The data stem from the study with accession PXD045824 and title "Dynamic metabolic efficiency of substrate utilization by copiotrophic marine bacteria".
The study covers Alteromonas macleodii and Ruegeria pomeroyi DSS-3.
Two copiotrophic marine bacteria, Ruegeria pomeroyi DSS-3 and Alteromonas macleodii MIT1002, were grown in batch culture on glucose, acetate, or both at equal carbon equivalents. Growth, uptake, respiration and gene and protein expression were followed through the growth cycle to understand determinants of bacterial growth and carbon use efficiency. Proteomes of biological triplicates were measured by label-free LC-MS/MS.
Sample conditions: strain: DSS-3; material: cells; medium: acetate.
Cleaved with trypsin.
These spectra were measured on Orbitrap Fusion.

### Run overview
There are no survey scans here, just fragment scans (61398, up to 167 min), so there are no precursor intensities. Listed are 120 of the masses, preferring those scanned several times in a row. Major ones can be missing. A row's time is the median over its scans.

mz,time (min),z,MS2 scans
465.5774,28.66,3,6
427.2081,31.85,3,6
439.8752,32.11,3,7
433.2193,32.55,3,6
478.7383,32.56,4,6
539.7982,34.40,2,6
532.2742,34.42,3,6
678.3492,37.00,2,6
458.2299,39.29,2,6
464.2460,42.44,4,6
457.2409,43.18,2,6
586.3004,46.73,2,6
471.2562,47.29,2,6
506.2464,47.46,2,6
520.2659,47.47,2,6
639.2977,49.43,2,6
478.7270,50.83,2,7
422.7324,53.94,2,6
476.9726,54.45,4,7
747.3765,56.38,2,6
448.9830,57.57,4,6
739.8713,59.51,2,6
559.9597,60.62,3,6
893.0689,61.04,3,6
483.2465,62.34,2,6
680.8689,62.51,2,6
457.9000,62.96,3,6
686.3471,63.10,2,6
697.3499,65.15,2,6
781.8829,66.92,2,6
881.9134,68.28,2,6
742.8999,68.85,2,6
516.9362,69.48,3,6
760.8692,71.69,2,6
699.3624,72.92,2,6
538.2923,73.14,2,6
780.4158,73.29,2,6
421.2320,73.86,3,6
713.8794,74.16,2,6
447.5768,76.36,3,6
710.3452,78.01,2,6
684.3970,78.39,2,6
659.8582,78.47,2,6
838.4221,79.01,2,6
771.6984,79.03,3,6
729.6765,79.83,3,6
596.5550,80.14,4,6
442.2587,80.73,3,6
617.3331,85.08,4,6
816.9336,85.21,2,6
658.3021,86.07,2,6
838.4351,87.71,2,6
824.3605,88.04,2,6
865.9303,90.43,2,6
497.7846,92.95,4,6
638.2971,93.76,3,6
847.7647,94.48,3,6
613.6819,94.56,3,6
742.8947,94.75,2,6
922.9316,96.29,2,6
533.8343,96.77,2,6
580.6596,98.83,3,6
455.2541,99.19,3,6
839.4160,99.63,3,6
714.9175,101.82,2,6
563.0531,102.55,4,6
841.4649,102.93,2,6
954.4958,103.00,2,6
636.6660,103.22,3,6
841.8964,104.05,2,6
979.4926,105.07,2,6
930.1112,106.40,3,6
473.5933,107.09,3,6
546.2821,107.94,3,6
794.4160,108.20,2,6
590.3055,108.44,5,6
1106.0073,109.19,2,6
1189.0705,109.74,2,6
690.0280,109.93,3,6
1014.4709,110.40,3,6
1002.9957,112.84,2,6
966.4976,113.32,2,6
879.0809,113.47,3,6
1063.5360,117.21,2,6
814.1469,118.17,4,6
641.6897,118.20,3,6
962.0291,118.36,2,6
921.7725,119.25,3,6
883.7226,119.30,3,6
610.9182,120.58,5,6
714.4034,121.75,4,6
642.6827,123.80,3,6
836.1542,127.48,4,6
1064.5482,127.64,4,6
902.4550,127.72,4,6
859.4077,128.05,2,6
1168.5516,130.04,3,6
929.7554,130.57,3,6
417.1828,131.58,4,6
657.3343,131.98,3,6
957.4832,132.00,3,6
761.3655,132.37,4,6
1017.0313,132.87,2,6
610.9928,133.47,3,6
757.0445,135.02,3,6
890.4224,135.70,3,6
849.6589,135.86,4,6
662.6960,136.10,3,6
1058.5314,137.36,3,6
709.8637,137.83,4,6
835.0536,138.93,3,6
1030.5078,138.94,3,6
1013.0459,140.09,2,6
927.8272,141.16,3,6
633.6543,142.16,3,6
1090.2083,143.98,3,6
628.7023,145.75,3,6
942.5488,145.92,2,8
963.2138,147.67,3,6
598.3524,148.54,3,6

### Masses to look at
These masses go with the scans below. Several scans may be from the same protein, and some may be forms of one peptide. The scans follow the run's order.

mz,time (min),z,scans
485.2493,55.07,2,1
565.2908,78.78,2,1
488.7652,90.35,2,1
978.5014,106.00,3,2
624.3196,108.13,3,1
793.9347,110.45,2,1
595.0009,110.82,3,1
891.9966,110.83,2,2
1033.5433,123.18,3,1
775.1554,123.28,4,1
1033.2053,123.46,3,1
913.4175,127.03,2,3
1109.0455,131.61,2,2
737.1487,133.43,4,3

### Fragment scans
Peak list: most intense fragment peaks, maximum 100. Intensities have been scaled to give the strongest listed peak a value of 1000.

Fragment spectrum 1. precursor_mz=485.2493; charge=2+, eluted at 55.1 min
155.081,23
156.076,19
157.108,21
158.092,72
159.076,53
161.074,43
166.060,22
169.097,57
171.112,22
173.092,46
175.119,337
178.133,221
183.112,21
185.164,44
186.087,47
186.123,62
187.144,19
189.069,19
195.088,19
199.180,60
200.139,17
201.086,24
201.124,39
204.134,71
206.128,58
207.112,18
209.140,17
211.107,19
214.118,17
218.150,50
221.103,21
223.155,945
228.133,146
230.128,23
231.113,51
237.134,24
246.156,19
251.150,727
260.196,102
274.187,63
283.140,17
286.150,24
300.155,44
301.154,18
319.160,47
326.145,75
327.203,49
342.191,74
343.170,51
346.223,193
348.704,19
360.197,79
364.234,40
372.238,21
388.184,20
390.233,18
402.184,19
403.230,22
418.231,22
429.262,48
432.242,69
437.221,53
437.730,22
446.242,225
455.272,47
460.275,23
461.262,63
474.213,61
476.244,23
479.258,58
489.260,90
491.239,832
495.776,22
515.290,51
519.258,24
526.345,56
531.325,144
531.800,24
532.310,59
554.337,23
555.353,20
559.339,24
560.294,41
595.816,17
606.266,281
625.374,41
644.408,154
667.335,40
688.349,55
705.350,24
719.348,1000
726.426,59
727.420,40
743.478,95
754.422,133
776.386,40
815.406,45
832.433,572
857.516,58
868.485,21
Fragment ions:
m/z 175.119: y1 +R
m/z 360.197: y3 +GQ
m/z 491.239: y4 +M
m/z 606.266: y5 +D
m/z 719.348: y6 +L
m/z 832.433: y7 +L
m/z 251.150: b2 +HL
m/z 364.234: b3 +L
m/z 479.258: b4 +D
m/z 157.108: y1-H2O
m/z 158.092: y1-NH3
m/z 286.150: y2-NH3
m/z 343.170: y3-NH3
m/z 474.213: y4-NH3
m/z 815.406: y7-NH3
m/z 346.223: b3-H2O
m/z 223.155: a2
m/z 476.244: precursor-H2O++
m/z 161.074: MG-CO internal
m/z 186.087: GQ internal
m/z 189.069: MG internal
Hits:
* HLLDMGQR (very strong)
Source protein: Yip1 domain-containing protein (SPO2016, Q5LRV7)
Looks chimeric with: IRGQVAEHVAELK [z=3] - y2 260.196, b4 455.272, y4 460.275, b5 554.337, b6 625.374, b7 754.422

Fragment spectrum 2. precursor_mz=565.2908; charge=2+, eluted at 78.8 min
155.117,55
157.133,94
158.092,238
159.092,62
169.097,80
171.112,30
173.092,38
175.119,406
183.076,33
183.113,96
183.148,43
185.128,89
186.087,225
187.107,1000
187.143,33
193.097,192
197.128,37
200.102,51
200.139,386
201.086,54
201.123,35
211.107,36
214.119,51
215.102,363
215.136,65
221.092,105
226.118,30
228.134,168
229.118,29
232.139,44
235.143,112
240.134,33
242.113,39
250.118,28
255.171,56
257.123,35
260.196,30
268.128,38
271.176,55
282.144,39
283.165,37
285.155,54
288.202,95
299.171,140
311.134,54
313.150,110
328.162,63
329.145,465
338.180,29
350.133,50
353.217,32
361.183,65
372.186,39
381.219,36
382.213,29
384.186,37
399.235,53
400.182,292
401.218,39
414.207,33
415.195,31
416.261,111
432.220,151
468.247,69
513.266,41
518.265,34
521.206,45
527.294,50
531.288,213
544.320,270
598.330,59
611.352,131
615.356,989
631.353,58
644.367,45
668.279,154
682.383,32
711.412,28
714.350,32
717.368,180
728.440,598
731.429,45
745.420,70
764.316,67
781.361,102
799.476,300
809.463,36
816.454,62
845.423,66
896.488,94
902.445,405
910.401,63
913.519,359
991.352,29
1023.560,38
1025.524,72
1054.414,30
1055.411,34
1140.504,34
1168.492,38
Fragment ions:
m/z 175.119: y1 +R
m/z 361.183: y3 +GE
m/z 432.220: y4 +A
m/z 531.288: y5 +V
m/z 717.368: y6 +W
m/z 845.423: y7 +Q
m/z 902.445: y8 +G
m/z 228.134: b2 +NL
m/z 285.155: b3 +G
m/z 158.092: y1-NH3
m/z 414.207: y4-H2O
m/z 415.195: y4-NH3
m/z 211.107: b2-NH3
m/z 268.128: b3-NH3
m/z 200.139: a2
m/z 299.171: LGQ internal
m/z 159.092: W immonium
Hits:
* NLGQWVAGER (very strong)
Source protein: aspartate transaminase (SPO2144, Q5LRI4)
Looks chimeric with: DVNALAQQLR [z=2] - b2 215.102, y2 288.202, b3 329.145, b4 400.182, y3 416.261, b5 513.266, y4 544.320, y5 615.356, y6 728.440, y7 799.476, y8 913.519

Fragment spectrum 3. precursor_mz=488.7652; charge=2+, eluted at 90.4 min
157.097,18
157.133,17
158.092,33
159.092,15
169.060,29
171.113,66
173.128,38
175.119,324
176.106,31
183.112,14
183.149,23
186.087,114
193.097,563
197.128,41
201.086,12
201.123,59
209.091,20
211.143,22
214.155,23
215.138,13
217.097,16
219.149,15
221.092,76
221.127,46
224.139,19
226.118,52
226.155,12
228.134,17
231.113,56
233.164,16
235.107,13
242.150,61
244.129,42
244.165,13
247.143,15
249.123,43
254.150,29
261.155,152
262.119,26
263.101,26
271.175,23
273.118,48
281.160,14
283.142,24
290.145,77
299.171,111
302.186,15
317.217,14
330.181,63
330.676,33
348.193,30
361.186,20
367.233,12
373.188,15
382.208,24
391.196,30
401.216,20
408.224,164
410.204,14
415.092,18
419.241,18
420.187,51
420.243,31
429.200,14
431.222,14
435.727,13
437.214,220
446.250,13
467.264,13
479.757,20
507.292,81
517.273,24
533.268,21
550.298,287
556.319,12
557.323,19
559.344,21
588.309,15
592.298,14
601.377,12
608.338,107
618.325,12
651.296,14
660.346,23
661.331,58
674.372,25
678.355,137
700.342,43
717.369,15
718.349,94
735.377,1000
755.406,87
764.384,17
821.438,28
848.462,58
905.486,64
Fragment ions:
m/z 175.119: y1 +R
m/z 290.145: y2 +D
m/z 437.214: y3 +F
m/z 550.298: y4 +L
m/z 678.355: y5 +Q
m/z 735.377: y6 +G
m/z 848.462: y7 +I
m/z 905.486: y8 +G
m/z 242.150: b3 +AGI
m/z 299.171: b4 +G
m/z 158.092: y1-NH3
m/z 273.118: y2-NH3
m/z 420.187: y3-NH3
m/z 533.268: y4-NH3
m/z 660.346: y5-H2O
m/z 661.331: y5-NH3
m/z 330.676: y5-H2O++
m/z 717.369: y6-H2O
m/z 718.349: y6-NH3
m/z 224.139: b3-H2O
m/z 281.160: b4-H2O
m/z 410.204: b5-NH3
m/z 214.155: a3
m/z 271.175: a4
m/z 479.757: precursor-H2O++
m/z 171.113: GI internal
m/z 186.087: GQ internal
m/z 228.134: GIG internal
m/z 235.107: FD-CO internal
m/z 263.101: FD internal
Hits:
* AGIGQLFDR (very strong)
Source protein: aspartate transaminase (SPO2144, Q5LRI4)
Looks chimeric with: GYFTVFNK [z=2] - b2 221.092, y2 261.155, y3 408.224, y4 507.292, y5 608.338, y6 755.406

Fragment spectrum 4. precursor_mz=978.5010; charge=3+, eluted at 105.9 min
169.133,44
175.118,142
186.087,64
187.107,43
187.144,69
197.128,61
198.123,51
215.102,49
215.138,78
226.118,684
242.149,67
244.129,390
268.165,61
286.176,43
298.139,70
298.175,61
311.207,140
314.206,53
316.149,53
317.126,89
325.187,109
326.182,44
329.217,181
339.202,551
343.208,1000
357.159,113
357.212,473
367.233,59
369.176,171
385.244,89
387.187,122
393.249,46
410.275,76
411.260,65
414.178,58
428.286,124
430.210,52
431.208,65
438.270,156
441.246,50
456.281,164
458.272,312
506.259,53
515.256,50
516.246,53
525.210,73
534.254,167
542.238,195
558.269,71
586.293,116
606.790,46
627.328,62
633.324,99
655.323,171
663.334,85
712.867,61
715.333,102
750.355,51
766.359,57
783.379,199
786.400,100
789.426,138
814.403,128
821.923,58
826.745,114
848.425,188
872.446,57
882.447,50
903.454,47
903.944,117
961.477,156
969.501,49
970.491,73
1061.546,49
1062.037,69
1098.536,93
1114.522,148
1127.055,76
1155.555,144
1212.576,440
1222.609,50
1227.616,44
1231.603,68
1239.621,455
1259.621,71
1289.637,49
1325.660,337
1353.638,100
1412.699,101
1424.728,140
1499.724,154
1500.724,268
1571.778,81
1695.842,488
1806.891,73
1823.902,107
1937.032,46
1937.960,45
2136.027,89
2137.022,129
Fragment ions:
m/z 175.118: y1 +R
m/z 343.208: y3 +PA
m/z 515.256: y5 +GD
m/z 586.293: y6 +A
m/z 715.333: y7 +E
m/z 814.403: y8 +V
m/z 1114.522: y10 +HY
m/z 1227.616: y11 +I
m/z 1412.699: y14 +GGA
m/z 1499.724: y15 +S
m/z 1695.842: y17 +PV
m/z 848.425: y17++
m/z 1823.902: y18 +Q
m/z 1127.055: y22++
m/z 1239.621: y24++ +PQ
m/z 244.129: b3 +AAT
m/z 357.212: b4 +L
m/z 456.281: b5 +V
m/z 326.182: y3-NH3
m/z 903.454: y18-H2O++
m/z 903.944: y18-NH3++
m/z 226.118: b3-H2O
m/z 339.202: b4-H2O
m/z 438.270: b5-H2O
m/z 329.217: a4
m/z 428.286: a5
m/z 169.133: VP-CO internal
m/z 186.087: GQ internal
m/z 187.107: VS internal
m/z 187.144: TL-CO internal
m/z 197.128: VP internal
m/z 215.138: TL internal
m/z 242.149: QI internal
m/z 268.165: ATL-H2O internal
m/z 286.176: ATL internal
m/z 314.206: TLV internal
m/z 317.126: QMG internal
m/z 325.187: VPQ internal
m/z 357.159: PQM internal
m/z 385.244: ATLV internal
m/z 411.260: TLVP internal
m/z 414.178: PQMG internal
m/z 430.210: MGQI internal
m/z 542.238: PQMGQ internal
m/z 655.323: PQMGQI internal
m/z 1500.724: y15 M+1
Hits:
* AATLVPQMGQIQPVSGGAIHYVEAGDPAR (very strong)
Source protein: Esterase, putative (SPO0733, Q5LVG9)
Looks chimeric with: DVTAFVLGGHGDTMVPSVR [z=2] - b2 215.102, b3 316.149, b4 387.187, y4 458.272, b5 534.254, b6 633.324, y7 789.426, y9 961.477, y10 1098.536, y11 1155.555, y12 1212.576, y13 1325.660, y14 1424.728

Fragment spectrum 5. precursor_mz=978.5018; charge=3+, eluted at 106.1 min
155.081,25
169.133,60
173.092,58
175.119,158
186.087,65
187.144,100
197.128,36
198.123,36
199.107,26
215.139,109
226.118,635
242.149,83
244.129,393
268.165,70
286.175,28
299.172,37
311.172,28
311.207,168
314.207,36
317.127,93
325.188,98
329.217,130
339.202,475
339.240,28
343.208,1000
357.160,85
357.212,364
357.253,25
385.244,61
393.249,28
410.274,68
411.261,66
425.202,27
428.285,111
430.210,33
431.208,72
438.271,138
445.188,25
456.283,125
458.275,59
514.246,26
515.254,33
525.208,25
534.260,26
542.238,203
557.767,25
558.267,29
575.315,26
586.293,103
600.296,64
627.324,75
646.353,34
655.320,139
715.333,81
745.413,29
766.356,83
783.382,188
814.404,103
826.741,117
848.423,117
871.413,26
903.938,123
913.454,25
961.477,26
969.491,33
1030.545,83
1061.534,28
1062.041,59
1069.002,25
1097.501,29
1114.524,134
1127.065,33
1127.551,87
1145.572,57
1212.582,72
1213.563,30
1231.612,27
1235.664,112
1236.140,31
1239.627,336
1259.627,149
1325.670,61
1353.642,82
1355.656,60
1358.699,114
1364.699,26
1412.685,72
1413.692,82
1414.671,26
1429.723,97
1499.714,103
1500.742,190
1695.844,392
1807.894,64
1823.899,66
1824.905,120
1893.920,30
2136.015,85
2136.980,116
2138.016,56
The same precursor as scan 4 and at about the same time. Recurring here: that scan's y8, y10, y14, y15, y17, y17++, y18 and y22++.
Fragment ions:
m/z 175.119: y1 +R
m/z 343.208: y3 +PA
m/z 515.254: y5 +GD
m/z 586.293: y6 +A
m/z 715.333: y7 +E
m/z 814.404: y8 +V
m/z 1114.524: y10 +HY
m/z 557.767: y10++
m/z 1355.656: y13 +GAI
m/z 1412.685: y14 +G
m/z 1499.714: y15 +S
m/z 1695.844: y17 +PV
m/z 848.423: y17++
m/z 1823.899: y18 +Q
m/z 1061.534: y21++ +GQI
m/z 1127.065: y22++ +M
m/z 244.129: b3 +AAT
m/z 357.212: b4 +L
m/z 456.283: b5 +V
m/z 1097.501: y10-NH3
m/z 903.938: y18-NH3++
m/z 226.118: b3-H2O
m/z 339.202: b4-H2O
m/z 438.271: b5-H2O
m/z 329.217: a4
m/z 428.285: a5
m/z 155.081: AT-H2O internal
m/z 169.133: VP-CO internal
m/z 173.092: AT internal
m/z 186.087: GQ internal
m/z 187.144: TL-CO internal
m/z 197.128: VP internal
m/z 215.139: TL internal
m/z 242.149: QI internal
m/z 268.165: ATL-H2O internal
m/z 286.175: ATL internal
m/z 299.172: GQI internal
m/z 314.207: TLV internal
m/z 317.127: QMG internal
m/z 325.188: VPQ internal
m/z 357.160: PQM internal
m/z 385.244: ATLV internal
m/z 411.261: TLVP internal
m/z 430.210: MGQI internal
m/z 445.188: QMGQ internal
m/z 542.238: PQMGQ internal
m/z 655.320: PQMGQI internal
m/z 558.267: y10++ M+1
m/z 1062.041: y21++ M+1
m/z 1413.692: y14 M+1
m/z 1824.905: y18 M+1
Hits:
* AATLVPQMGQIQPVSGGAIHYVEAGDPAR (very strong)
Source protein: Esterase, putative (SPO0733, Q5LVG9)

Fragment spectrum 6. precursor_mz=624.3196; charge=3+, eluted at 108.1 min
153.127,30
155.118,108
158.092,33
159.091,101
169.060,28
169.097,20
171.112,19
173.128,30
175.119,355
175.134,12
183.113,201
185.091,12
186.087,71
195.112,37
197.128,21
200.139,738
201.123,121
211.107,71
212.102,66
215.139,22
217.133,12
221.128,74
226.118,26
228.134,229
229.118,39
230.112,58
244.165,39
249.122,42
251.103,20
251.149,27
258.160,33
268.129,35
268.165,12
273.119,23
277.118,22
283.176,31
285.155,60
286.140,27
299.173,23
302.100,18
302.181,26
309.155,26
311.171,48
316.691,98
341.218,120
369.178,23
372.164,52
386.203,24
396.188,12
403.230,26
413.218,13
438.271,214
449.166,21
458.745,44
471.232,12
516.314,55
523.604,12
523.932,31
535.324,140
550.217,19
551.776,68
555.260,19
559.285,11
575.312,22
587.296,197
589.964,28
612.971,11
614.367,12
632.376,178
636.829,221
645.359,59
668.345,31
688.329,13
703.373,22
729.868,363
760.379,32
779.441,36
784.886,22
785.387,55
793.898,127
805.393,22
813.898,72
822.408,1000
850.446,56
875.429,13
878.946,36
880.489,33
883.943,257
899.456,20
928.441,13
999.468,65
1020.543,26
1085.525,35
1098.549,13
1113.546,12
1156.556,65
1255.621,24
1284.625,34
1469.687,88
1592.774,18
Against scan 2, the neutral mass is about 741.37 Da heavier. The peaks in common include that scan's b2, b3 and y1.
Fragment ions:
m/z 175.119: y1 +R
m/z 403.230: y3 +LD
m/z 516.314: y4 +I
m/z 645.359: y5 +E
m/z 760.379: y6 +D
m/z 458.745: y7++ +R
m/z 551.776: y9++ +GE
m/z 587.296: y10++ +A
m/z 636.829: y11++ +V
m/z 729.868: y12++ +W
m/z 793.898: y13++ +Q
m/z 822.408: y14++ +G
m/z 878.946: y15++ +L
m/z 228.134: b2 +NL
m/z 285.155: b3 +G
m/z 413.218: b4 +Q
m/z 158.092: y1-NH3
m/z 273.119: y2-NH3
m/z 386.203: y3-NH3
m/z 899.456: y7-NH3
m/z 1085.525: y9-NH3
m/z 1156.556: y10-NH3
m/z 1255.621: y11-NH3
m/z 784.886: y13-H2O++
m/z 785.387: y13-NH3++
m/z 813.898: y14-NH3++
m/z 211.107: b2-NH3
m/z 268.129: b3-NH3
m/z 396.188: b4-NH3
m/z 200.139: a2
m/z 171.112: LG internal
m/z 186.087: GQ internal
m/z 201.123: LD-CO internal
m/z 229.118: LD internal
m/z 299.173: LGQ internal
m/z 372.164: GQW internal
m/z 471.232: GQWV internal
m/z 159.091: W immonium
Hits:
* NLGQWVAGERDEILDR (very strong)
Source protein: aspartate transaminase (SPO2144, Q5LRI4)

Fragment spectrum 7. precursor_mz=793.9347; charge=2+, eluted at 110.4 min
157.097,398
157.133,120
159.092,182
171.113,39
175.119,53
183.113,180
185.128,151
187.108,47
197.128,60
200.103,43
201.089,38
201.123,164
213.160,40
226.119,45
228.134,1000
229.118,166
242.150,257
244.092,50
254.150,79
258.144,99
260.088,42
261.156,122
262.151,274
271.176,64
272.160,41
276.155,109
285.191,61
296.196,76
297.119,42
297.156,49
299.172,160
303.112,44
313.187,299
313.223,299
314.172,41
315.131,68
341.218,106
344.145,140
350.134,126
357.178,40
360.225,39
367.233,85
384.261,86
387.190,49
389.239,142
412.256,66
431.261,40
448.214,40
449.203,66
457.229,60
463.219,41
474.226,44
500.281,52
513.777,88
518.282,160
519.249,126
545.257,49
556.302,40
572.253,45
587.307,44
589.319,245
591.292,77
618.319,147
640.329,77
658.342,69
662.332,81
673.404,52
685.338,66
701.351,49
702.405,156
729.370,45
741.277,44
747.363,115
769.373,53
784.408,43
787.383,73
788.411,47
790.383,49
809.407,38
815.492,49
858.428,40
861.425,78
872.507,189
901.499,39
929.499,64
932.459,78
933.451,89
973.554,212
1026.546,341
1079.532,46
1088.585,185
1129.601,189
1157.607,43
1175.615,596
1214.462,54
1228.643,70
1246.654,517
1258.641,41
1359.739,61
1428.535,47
Fragment ions:
m/z 276.155: y2 +EK
m/z 389.239: y3 +I
m/z 518.282: y4 +E
m/z 589.319: y5 +A
m/z 702.405: y6 +L
m/z 815.492: y7 +L
m/z 872.507: y8 +G
m/z 973.554: y9 +T
m/z 1088.585: y10 +D
m/z 1175.615: y11 +S
m/z 1246.654: y12 +A
m/z 1359.739: y13 +L
m/z 157.097: b2 +VG
m/z 228.134: b3 +A
m/z 341.218: b4 +L
m/z 412.256: b5 +A
m/z 258.144: y2-H2O
m/z 1157.607: y11-H2O
m/z 1228.643: y12-H2O
m/z 313.223: a4
m/z 384.261: a5
m/z 242.150: GAL internal
m/z 254.150: LAS-H2O internal
m/z 272.160: LAS internal
m/z 313.187: GALA internal
m/z 314.172: LAE internal
m/z 387.190: LASD internal
Hits:
* VGALASDTGLLAEIEK (very strong)
Source protein: aspartate transaminase (SPO2144, Q5LRI4)
Looks chimeric with: VEDLDLVEANEAFAAQAC(+57.02)AVNK [z=3] - b2 229.118, y2 261.156, b3 344.145, y3 360.225, y4 431.261, b4 457.229, b5 572.253, y5 591.292, y6 662.332, b6 685.338, b7 784.408, y7 790.383, y8 861.425, y9 932.459, y10 1079.532

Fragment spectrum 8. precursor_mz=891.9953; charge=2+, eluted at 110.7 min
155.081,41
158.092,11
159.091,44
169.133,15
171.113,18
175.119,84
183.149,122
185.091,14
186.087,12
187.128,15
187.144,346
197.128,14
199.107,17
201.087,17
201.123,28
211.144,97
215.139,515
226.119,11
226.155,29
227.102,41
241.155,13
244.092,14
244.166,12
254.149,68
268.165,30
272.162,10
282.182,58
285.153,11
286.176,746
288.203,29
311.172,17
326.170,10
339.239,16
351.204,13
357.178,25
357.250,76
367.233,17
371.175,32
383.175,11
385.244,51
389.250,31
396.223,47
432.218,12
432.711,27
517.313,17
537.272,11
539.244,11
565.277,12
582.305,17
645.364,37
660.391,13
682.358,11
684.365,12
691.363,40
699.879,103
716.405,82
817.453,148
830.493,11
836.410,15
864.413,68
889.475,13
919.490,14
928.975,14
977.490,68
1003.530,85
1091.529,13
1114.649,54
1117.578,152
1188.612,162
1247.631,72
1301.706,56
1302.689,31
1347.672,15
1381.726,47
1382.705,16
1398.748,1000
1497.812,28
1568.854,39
Fragment ions:
m/z 175.119: y1 +R
m/z 288.203: y2 +L
m/z 389.250: y3 +T
m/z 517.313: y4 +Q
m/z 645.364: y5 +Q
m/z 716.405: y6 +A
m/z 817.453: y7 +T
m/z 1003.530: y8 +W
m/z 1117.578: y9 +N
m/z 1188.612: y10 +A
m/z 1301.706: y11 +L
m/z 1398.748: y12 +P
m/z 699.879: y12++
m/z 1497.812: y13 +V
m/z 1568.854: y14 +A
m/z 215.139: b2 +TI
m/z 286.176: b3 +A
m/z 385.244: b4 +V
m/z 158.092: y1-NH3
m/z 1381.726: y12-NH3
m/z 691.363: y12-NH3++
m/z 197.128: b2-H2O
m/z 268.165: b3-H2O
m/z 367.233: b4-H2O
m/z 187.144: a2
m/z 357.250: a4
m/z 171.113: AV internal
m/z 183.149: PL-CO internal
m/z 186.087: AN internal
m/z 211.144: PL internal
m/z 282.182: PLA internal
m/z 396.223: PLAN internal
m/z 582.305: PLANW internal
m/z 159.091: W immonium
Hits:
* TIAVPLANWTAQQTLR (very strong)
Source protein: Esterase, putative (SPO0733, Q5LVG9)

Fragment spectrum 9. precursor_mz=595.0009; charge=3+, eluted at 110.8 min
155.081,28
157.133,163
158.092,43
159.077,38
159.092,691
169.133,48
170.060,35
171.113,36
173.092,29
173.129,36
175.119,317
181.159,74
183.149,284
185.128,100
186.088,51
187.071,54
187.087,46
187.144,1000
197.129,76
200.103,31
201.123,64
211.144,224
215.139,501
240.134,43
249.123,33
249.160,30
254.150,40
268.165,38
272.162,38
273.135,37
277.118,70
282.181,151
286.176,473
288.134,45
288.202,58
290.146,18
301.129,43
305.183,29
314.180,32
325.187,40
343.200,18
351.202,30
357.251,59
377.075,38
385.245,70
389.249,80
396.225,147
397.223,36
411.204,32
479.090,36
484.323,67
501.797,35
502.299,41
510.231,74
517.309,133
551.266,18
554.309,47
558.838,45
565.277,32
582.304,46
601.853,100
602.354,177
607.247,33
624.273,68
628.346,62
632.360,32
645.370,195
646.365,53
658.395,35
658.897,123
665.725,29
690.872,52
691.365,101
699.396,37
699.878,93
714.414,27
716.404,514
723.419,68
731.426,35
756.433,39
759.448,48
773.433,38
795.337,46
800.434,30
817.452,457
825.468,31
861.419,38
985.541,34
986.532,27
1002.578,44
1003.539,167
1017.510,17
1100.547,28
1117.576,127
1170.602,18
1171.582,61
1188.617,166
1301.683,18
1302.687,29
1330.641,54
Same neutral mass as scan 8, in a different charge state and at about the same time. Shared peaks include that scan's y4, y5, y6, y7, y8, y9, y10 and y12++.
Fragment ions:
m/z 175.119: y1 +R
m/z 288.202: y2 +L
m/z 389.249: y3 +T
m/z 517.309: y4 +Q
m/z 645.370: y5 +Q
m/z 716.404: y6 +A
m/z 817.452: y7 +T
m/z 1003.539: y8 +W
m/z 1117.576: y9 +N
m/z 1188.617: y10 +A
m/z 699.878: y12++ +PL
m/z 215.139: b2 +TI
m/z 286.176: b3 +A
m/z 385.245: b4 +V
m/z 158.092: y1-NH3
m/z 628.346: y5-NH3
m/z 314.180: y5-H2O++
m/z 1100.547: y9-NH3
m/z 1170.602: y10-H2O
m/z 1171.582: y10-NH3
m/z 690.872: y12-H2O++
m/z 691.365: y12-NH3++
m/z 197.129: b2-H2O
m/z 268.165: b3-H2O
m/z 187.144: a2
m/z 357.251: a4
m/z 155.081: TA-H2O internal
m/z 157.133: IA-CO internal
m/z 171.113: AV internal
m/z 173.092: TA internal
m/z 183.149: PL-CO internal
m/z 185.128: IA internal
m/z 186.088: AN internal
m/z 200.103: AQ internal
m/z 211.144: PL internal
m/z 273.135: NW-CO internal
m/z 282.181: PLA internal
m/z 288.134: WT internal
m/z 301.129: NW internal
m/z 325.187: QTL-H2O internal
m/z 343.200: QTL internal
m/z 396.225: PLAN internal
m/z 582.304: PLANW internal
m/z 159.092: W immonium
Hits:
* TIAVPLANWTAQQTLR (very strong)
Source protein: Esterase, putative (SPO0733, Q5LVG9)

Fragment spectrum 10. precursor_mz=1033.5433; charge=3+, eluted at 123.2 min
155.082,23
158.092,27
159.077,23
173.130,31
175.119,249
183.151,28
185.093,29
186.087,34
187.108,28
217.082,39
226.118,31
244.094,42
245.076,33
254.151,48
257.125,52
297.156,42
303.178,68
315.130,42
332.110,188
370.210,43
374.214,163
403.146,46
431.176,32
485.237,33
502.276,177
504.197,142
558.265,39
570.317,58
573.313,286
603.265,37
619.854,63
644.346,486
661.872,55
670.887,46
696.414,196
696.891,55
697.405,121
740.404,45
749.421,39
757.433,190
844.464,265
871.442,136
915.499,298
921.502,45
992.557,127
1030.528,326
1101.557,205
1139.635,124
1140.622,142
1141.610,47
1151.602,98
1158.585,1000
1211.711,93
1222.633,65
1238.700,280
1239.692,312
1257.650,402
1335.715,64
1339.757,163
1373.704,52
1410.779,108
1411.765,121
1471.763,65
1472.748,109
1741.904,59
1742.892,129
Fragment ions:
m/z 175.119: y1 +R
m/z 303.178: y2 +Q
m/z 374.214: y3 +A
m/z 502.276: y4 +Q
m/z 573.313: y5 +A
m/z 644.346: y6 +A
m/z 757.433: y7 +I
m/z 844.464: y8 +S
m/z 915.499: y9 +A
m/z 1030.528: y10 +D
m/z 1101.557: y11 +A
m/z 1158.585: y12 +G
m/z 1257.650: y13 +V
m/z 1471.763: y15 +DV
m/z 186.087: b3 +AGG
m/z 257.125: b4 +A
m/z 370.210: b5 +L
m/z 696.414: b8 +GLR
m/z 992.557: b11 +PQA
m/z 1139.635: b12 +F
m/z 570.317: b12++
m/z 1238.700: b13 +V
m/z 619.854: b13++
m/z 1339.757: b14 +T
m/z 1410.779: b15 +A
m/z 749.421: b16++ +S
m/z 1741.904: b18 +ED
m/z 871.442: b18++
m/z 485.237: y4-NH3
m/z 740.404: y7-NH3
m/z 661.872: b14-NH3++
m/z 696.891: b15-H2O++
m/z 158.092: a3
m/z 159.077: AS internal
m/z 217.082: SE internal
m/z 226.118: PQ internal
m/z 244.094: GAD internal
m/z 245.076: ED internal
m/z 297.156: PQA internal
m/z 315.130: GADA internal
m/z 332.110: SED internal
m/z 403.146: ASED internal
m/z 431.176: SEDV internal
Hits:
* AGGALGLRPQAFVTASEDVVGADASIAAQAQR via the M+1 peak (very strong)
Source protein: Esterase, putative (SPO0733, Q5LVG9)

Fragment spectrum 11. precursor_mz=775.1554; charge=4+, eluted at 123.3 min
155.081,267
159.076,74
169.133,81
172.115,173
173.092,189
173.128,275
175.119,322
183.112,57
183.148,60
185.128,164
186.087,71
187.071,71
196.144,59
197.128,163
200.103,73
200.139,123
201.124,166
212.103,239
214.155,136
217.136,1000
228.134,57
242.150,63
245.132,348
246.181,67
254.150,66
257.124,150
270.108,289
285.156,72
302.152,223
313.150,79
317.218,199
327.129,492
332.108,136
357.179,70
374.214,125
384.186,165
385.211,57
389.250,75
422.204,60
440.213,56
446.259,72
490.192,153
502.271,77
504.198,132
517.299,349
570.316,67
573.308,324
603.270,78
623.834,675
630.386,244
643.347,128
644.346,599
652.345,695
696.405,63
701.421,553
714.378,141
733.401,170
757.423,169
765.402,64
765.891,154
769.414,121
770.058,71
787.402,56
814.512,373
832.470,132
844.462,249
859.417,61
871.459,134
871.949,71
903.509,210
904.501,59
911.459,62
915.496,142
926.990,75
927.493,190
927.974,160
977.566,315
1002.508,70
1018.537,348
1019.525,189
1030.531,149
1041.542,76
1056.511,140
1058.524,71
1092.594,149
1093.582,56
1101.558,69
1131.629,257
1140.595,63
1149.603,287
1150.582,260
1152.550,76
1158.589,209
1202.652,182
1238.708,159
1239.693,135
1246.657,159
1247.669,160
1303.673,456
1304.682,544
Fragment ions:
m/z 175.119: y1 +R
m/z 374.214: y3 +AQ
m/z 502.271: y4 +Q
m/z 573.308: y5 +A
m/z 644.346: y6 +A
m/z 757.423: y7 +I
m/z 844.462: y8 +S
m/z 915.496: y9 +A
m/z 1030.531: y10 +D
m/z 1101.558: y11 +A
m/z 1158.589: y12 +G
m/z 186.087: b3 +AGG
m/z 257.124: b4 +A
m/z 696.405: b8
m/z 570.316: b12++
m/z 1238.708: b13 +V
m/z 871.459: b18++
m/z 1140.595: y12-H2O
m/z 903.509: b10-H2O
m/z 904.501: b10-NH3
Hits:
* AGGALGLRPQAFVTASEDVVGADASIAAQAQR (very strong)
Source protein: Esterase, putative (SPO0733, Q5LVG9)

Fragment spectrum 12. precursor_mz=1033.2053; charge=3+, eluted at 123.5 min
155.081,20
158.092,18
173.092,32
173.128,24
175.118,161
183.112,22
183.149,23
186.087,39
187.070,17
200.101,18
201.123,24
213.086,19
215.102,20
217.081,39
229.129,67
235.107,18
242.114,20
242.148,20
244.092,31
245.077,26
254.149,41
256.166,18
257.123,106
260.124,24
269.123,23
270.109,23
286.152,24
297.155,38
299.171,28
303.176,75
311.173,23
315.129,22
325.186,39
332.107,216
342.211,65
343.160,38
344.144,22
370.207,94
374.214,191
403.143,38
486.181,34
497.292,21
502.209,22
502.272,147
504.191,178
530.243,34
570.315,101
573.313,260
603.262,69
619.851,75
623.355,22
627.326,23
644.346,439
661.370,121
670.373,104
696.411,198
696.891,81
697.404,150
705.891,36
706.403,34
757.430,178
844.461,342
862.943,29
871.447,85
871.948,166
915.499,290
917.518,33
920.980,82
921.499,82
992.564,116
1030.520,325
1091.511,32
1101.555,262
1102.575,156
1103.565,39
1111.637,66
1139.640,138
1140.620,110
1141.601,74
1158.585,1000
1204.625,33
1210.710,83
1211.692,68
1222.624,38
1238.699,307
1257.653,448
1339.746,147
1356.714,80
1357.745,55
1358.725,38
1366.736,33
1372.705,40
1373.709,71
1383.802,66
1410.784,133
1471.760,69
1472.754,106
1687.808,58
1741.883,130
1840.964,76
Same neutral mass as scan 11, in a different charge state and at about the same time. The peaks in common include that scan's y5, y6, y7, y8, y9, y10, y11 and y12.
Fragment ions:
m/z 175.118: y1 +R
m/z 303.176: y2 +Q
m/z 374.214: y3 +A
m/z 502.272: y4 +Q
m/z 573.313: y5 +A
m/z 644.346: y6 +A
m/z 757.430: y7 +I
m/z 844.461: y8 +S
m/z 915.499: y9 +A
m/z 1030.520: y10 +D
m/z 1101.555: y11 +A
m/z 1158.585: y12 +G
m/z 1257.653: y13 +V
m/z 1356.714: y14 +V
m/z 1471.760: y15 +D
m/z 1687.808: y17 +SE
m/z 186.087: b3 +AGG
m/z 257.123: b4 +A
m/z 370.207: b5 +L
m/z 696.411: b8 +GLR
m/z 992.564: b11 +PQA
m/z 1139.640: b12 +F
m/z 570.315: b12++
m/z 1238.699: b13 +V
m/z 619.851: b13++
m/z 1339.746: b14 +T
m/z 670.373: b14++
m/z 1410.784: b15 +A
m/z 705.891: b15++
m/z 1741.883: b18 +SED
m/z 871.447: b18++
m/z 1840.964: b19 +V
m/z 920.980: b19++
m/z 286.152: y2-NH3
m/z 627.326: y6-NH3
m/z 661.370: b14-H2O++
m/z 696.891: b15-H2O++
m/z 862.943: b18-NH3++
m/z 158.092: a3
m/z 229.129: a4
m/z 342.211: a5
m/z 1111.637: a12
m/z 1210.710: a13
m/z 155.081: TA-H2O internal
m/z 173.092: TA internal
m/z 173.128: VT-CO internal
m/z 183.112: VT-H2O internal
m/z 187.070: AD internal
m/z 200.101: QA internal
m/z 201.123: VT internal
m/z 215.102: DV internal
m/z 217.081: SE internal
m/z 242.114: TAS-H2O internal
m/z 242.148: GAL internal
m/z 244.092: GAD internal
m/z 245.077: ED internal
m/z 256.166: VVG internal
m/z 260.124: TAS internal
m/z 297.155: PQA internal
m/z 299.171: GGAL internal
m/z 315.129: GADA internal
m/z 332.107: SED internal
m/z 343.160: VGAD internal
m/z 344.144: EDV internal
m/z 403.143: ASED internal
m/z 871.948: b18++ M+1
m/z 1472.754: y15 M+1
Hits:
* AGGALGLRPQAFVTASEDVVGADASIAAQAQR (very strong)
Source protein: Esterase, putative (SPO0733, Q5LVG9)

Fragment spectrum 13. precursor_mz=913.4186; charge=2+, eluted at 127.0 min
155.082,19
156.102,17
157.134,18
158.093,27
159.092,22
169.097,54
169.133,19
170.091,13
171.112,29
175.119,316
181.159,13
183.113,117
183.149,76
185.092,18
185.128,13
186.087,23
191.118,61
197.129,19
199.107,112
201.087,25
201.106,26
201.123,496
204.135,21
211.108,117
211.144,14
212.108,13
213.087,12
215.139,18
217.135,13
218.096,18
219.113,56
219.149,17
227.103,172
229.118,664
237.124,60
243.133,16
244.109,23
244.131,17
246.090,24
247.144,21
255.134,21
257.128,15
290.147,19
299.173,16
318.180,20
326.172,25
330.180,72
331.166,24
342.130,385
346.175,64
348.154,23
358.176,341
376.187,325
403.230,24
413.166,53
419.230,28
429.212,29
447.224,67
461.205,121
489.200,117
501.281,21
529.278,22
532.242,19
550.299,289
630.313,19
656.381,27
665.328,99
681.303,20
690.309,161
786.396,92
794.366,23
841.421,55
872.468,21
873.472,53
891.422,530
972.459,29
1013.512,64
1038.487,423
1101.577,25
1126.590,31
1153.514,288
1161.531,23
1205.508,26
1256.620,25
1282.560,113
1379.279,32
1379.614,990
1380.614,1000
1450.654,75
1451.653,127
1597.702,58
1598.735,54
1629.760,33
Fragment ions:
m/z 175.119: y1 +R
m/z 290.147: y2 +D
m/z 403.230: y3 +L
m/z 550.299: y4 +F
m/z 665.328: y5 +D
m/z 794.366: y6 +E
m/z 891.422: y7 +P
m/z 1038.487: y8 +F
m/z 1153.514: y9 +D
m/z 1282.560: y10 +E
m/z 1379.614: y11 +P
m/z 690.309: y11++
m/z 1450.654: y12 +A
m/z 1597.702: y13 +F
m/z 229.118: b2 +EV
m/z 376.187: b3 +F
m/z 447.224: b4 +A
m/z 158.093: y1-NH3
m/z 681.303: y11-H2O++
m/z 211.108: b2-H2O
m/z 358.176: b3-H2O
m/z 429.212: b4-H2O
m/z 201.123: a2
m/z 419.230: a4
m/z 169.097: AP internal
m/z 191.118: FA-CO internal
m/z 199.107: PE-CO internal
m/z 219.113: FA internal
m/z 219.149: VF-CO internal
m/z 227.103: PE internal
m/z 247.144: VF internal
m/z 318.180: VFA internal
m/z 342.130: PED internal
m/z 413.166: APED internal
m/z 489.200: PEDF internal
m/z 1380.614: y11 M+1
m/z 1451.653: y12 M+1
Hits:
* EVFAPEDFPEDFLDR (very strong)
Source protein: Esterase, putative (SPO0733, Q5LVG9)

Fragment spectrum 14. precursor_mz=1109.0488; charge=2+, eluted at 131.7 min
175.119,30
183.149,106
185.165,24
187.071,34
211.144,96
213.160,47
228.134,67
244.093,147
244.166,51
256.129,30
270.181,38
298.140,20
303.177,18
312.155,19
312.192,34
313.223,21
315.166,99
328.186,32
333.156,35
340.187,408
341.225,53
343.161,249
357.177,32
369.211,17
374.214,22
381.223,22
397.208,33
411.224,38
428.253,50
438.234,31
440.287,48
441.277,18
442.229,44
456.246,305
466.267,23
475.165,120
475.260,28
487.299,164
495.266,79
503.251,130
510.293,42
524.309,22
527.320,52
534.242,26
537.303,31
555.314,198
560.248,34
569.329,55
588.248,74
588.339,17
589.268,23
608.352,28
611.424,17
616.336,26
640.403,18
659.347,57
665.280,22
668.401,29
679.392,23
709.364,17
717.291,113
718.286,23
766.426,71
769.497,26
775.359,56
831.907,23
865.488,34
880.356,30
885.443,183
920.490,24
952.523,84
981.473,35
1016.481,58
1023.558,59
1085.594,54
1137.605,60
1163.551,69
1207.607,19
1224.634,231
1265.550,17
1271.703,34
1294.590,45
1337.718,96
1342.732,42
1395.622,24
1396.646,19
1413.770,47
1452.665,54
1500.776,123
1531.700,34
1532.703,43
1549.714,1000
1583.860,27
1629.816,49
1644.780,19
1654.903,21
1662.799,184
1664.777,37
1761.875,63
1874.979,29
Fragment ions:
m/z 175.119: y1 +R
m/z 303.177: y3 +GA
m/z 374.214: y4 +A
m/z 487.299: y5 +L
m/z 659.347: y7 +GD
m/z 885.443: y9 +PE
m/z 1016.481: y10 +M
m/z 1163.551: y11 +F
m/z 1294.590: y12 +M
m/z 1452.665: y14 +GT
m/z 1549.714: y15 +P
m/z 775.359: y15++
m/z 1662.799: y16 +L
m/z 831.907: y16++
m/z 1761.875: y17 +V
m/z 187.071: b2 +DA
m/z 244.093: b3 +G
m/z 343.161: b4 +V
m/z 456.246: b5 +L
m/z 555.314: b6 +V
m/z 668.401: b7 +L
m/z 1531.700: y15-H2O
m/z 1644.780: y16-H2O
m/z 438.234: b5-H2O
m/z 537.303: b6-H2O
m/z 315.166: a4
m/z 428.253: a5
m/z 527.320: a6
m/z 640.403: a7
m/z 183.149: LP-CO internal
m/z 185.165: VL-CO internal
m/z 211.144: LP internal
m/z 213.160: VL internal
m/z 228.134: AGV internal
m/z 256.129: PGT internal
m/z 270.181: GVL internal
m/z 357.177: GDLA internal
m/z 369.211: LPGT internal
m/z 534.242: PGTMF internal
m/z 665.280: PGTMFM internal
m/z 1532.703: y15-H2O M+1
Hits:
* DAGVLVLPGTMFMPEGDLAGAR (strong)
Source protein: aspartate transaminase (SPO2144, Q5LRI4)
Looks chimeric with: FNAVMAGLAASVGGSDSAPLLLR [z=2] - b3 333.156, y5 611.424, y7 769.497, y11 1085.594, y13 1271.703, y14 1342.732, y15 1413.770, y18 1654.903

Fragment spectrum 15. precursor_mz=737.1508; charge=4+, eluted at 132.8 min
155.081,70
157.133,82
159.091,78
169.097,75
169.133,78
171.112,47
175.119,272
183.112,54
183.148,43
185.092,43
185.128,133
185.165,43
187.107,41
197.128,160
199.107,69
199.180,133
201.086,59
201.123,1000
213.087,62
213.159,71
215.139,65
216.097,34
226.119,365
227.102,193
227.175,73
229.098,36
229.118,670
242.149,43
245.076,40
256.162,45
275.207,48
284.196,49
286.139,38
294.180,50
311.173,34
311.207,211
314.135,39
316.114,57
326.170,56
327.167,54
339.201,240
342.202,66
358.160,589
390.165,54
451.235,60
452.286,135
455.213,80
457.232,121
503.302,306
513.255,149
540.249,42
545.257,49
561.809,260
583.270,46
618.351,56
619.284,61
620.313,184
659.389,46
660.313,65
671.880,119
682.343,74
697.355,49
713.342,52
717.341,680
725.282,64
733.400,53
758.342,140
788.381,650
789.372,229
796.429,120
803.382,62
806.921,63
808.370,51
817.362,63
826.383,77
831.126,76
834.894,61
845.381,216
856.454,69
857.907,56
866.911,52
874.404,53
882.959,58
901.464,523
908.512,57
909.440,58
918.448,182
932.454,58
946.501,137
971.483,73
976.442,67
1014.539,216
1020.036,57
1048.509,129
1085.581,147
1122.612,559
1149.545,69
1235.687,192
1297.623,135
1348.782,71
Fragment ions:
m/z 275.207: y2 +KK
m/z 503.302: y4 +PM
m/z 659.389: y6 +GV
m/z 1122.612: y10
m/z 561.809: y10++
m/z 1235.687: y11 +L
m/z 618.351: y11++
m/z 1348.782: y12 +L
m/z 229.118: b2 +DL
m/z 358.160: b3 +E
m/z 457.232: b4 +V
m/z 682.343: b7 +PGA
m/z 908.512: b9 +IL
m/z 201.123: a2
m/z 226.119: PGA internal
m/z 242.149: GAI internal
m/z 284.196: AVL internal
m/z 286.139: DAV internal
m/z 316.114: AED internal
m/z 327.167: PTQ internal
m/z 339.201: PGAI internal
m/z 342.202: LEV internal
m/z 452.286: PGAIL internal
m/z 620.313: PTQHGV internal
Hits:
* DLEVPGAILFGAEDAVLLPTQHGVPMKK (strong)
Source protein: Esterase, putative (SPO0733, Q5LVG9)
Looks chimeric with: VPEIDQTYKFDPDTTLAILAGFSHNR [z=4] - y1 175.119, b2 197.128, b3 326.170, y4 513.255, y6 717.341, y7 788.381, y8 901.464, y10 1085.581

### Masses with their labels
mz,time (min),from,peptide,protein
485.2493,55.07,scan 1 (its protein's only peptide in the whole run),HLLDMGQR,Yip1 domain-containing protein (Q5LRV7) (rests on one peptide)
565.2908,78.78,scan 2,NLGQWVAGER,aspartate transaminase (Q5LRI4)
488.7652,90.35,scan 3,AGIGQLFDR,aspartate transaminase (Q5LRI4)
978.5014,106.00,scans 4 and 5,AATLVPQMGQIQPVSGGAIHYVEAGDPAR,"Esterase, putative (Q5LVG9)"
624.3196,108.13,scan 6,NLGQWVAGERDEILDR,aspartate transaminase (Q5LRI4)
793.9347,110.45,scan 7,VGALASDTGLLAEIEK,aspartate transaminase (Q5LRI4)
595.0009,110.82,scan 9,TIAVPLANWTAQQTLR,"Esterase, putative (Q5LVG9)"
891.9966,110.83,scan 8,TIAVPLANWTAQQTLR,"Esterase, putative (Q5LVG9)"
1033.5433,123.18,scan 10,AGGALGLRPQAFVTASEDVVGADASIAAQAQR via the M+1 peak,"Esterase, putative (Q5LVG9)"
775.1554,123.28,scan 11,AGGALGLRPQAFVTASEDVVGADASIAAQAQR,"Esterase, putative (Q5LVG9)"
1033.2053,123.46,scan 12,AGGALGLRPQAFVTASEDVVGADASIAAQAQR,"Esterase, putative (Q5LVG9)"
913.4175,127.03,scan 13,EVFAPEDFPEDFLDR,"Esterase, putative (Q5LVG9)"
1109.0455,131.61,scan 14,DAGVLVLPGTMFMPEGDLAGAR,aspartate transaminase (Q5LRI4)
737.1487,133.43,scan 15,DLEVPGAILFGAEDAVLLPTQHGVPMKK,"Esterase, putative (Q5LVG9)"

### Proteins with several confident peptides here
- Scans 2, 3, 6, 7 and 14: 5 peptides of aspartate transaminase (SPO2144, Q5LRI4). These scans cover residues 245-260, 283-298, 344-365 and 377-385 of its 391 residues.
- Scans 4, 5, 8, 9, 10, 11, 12, 13 and 15: 5 peptides of Esterase, putative (SPO0733, Q5LVG9). These scans cover residues 33-61, 191-253 and 256-283 of its 325 residues.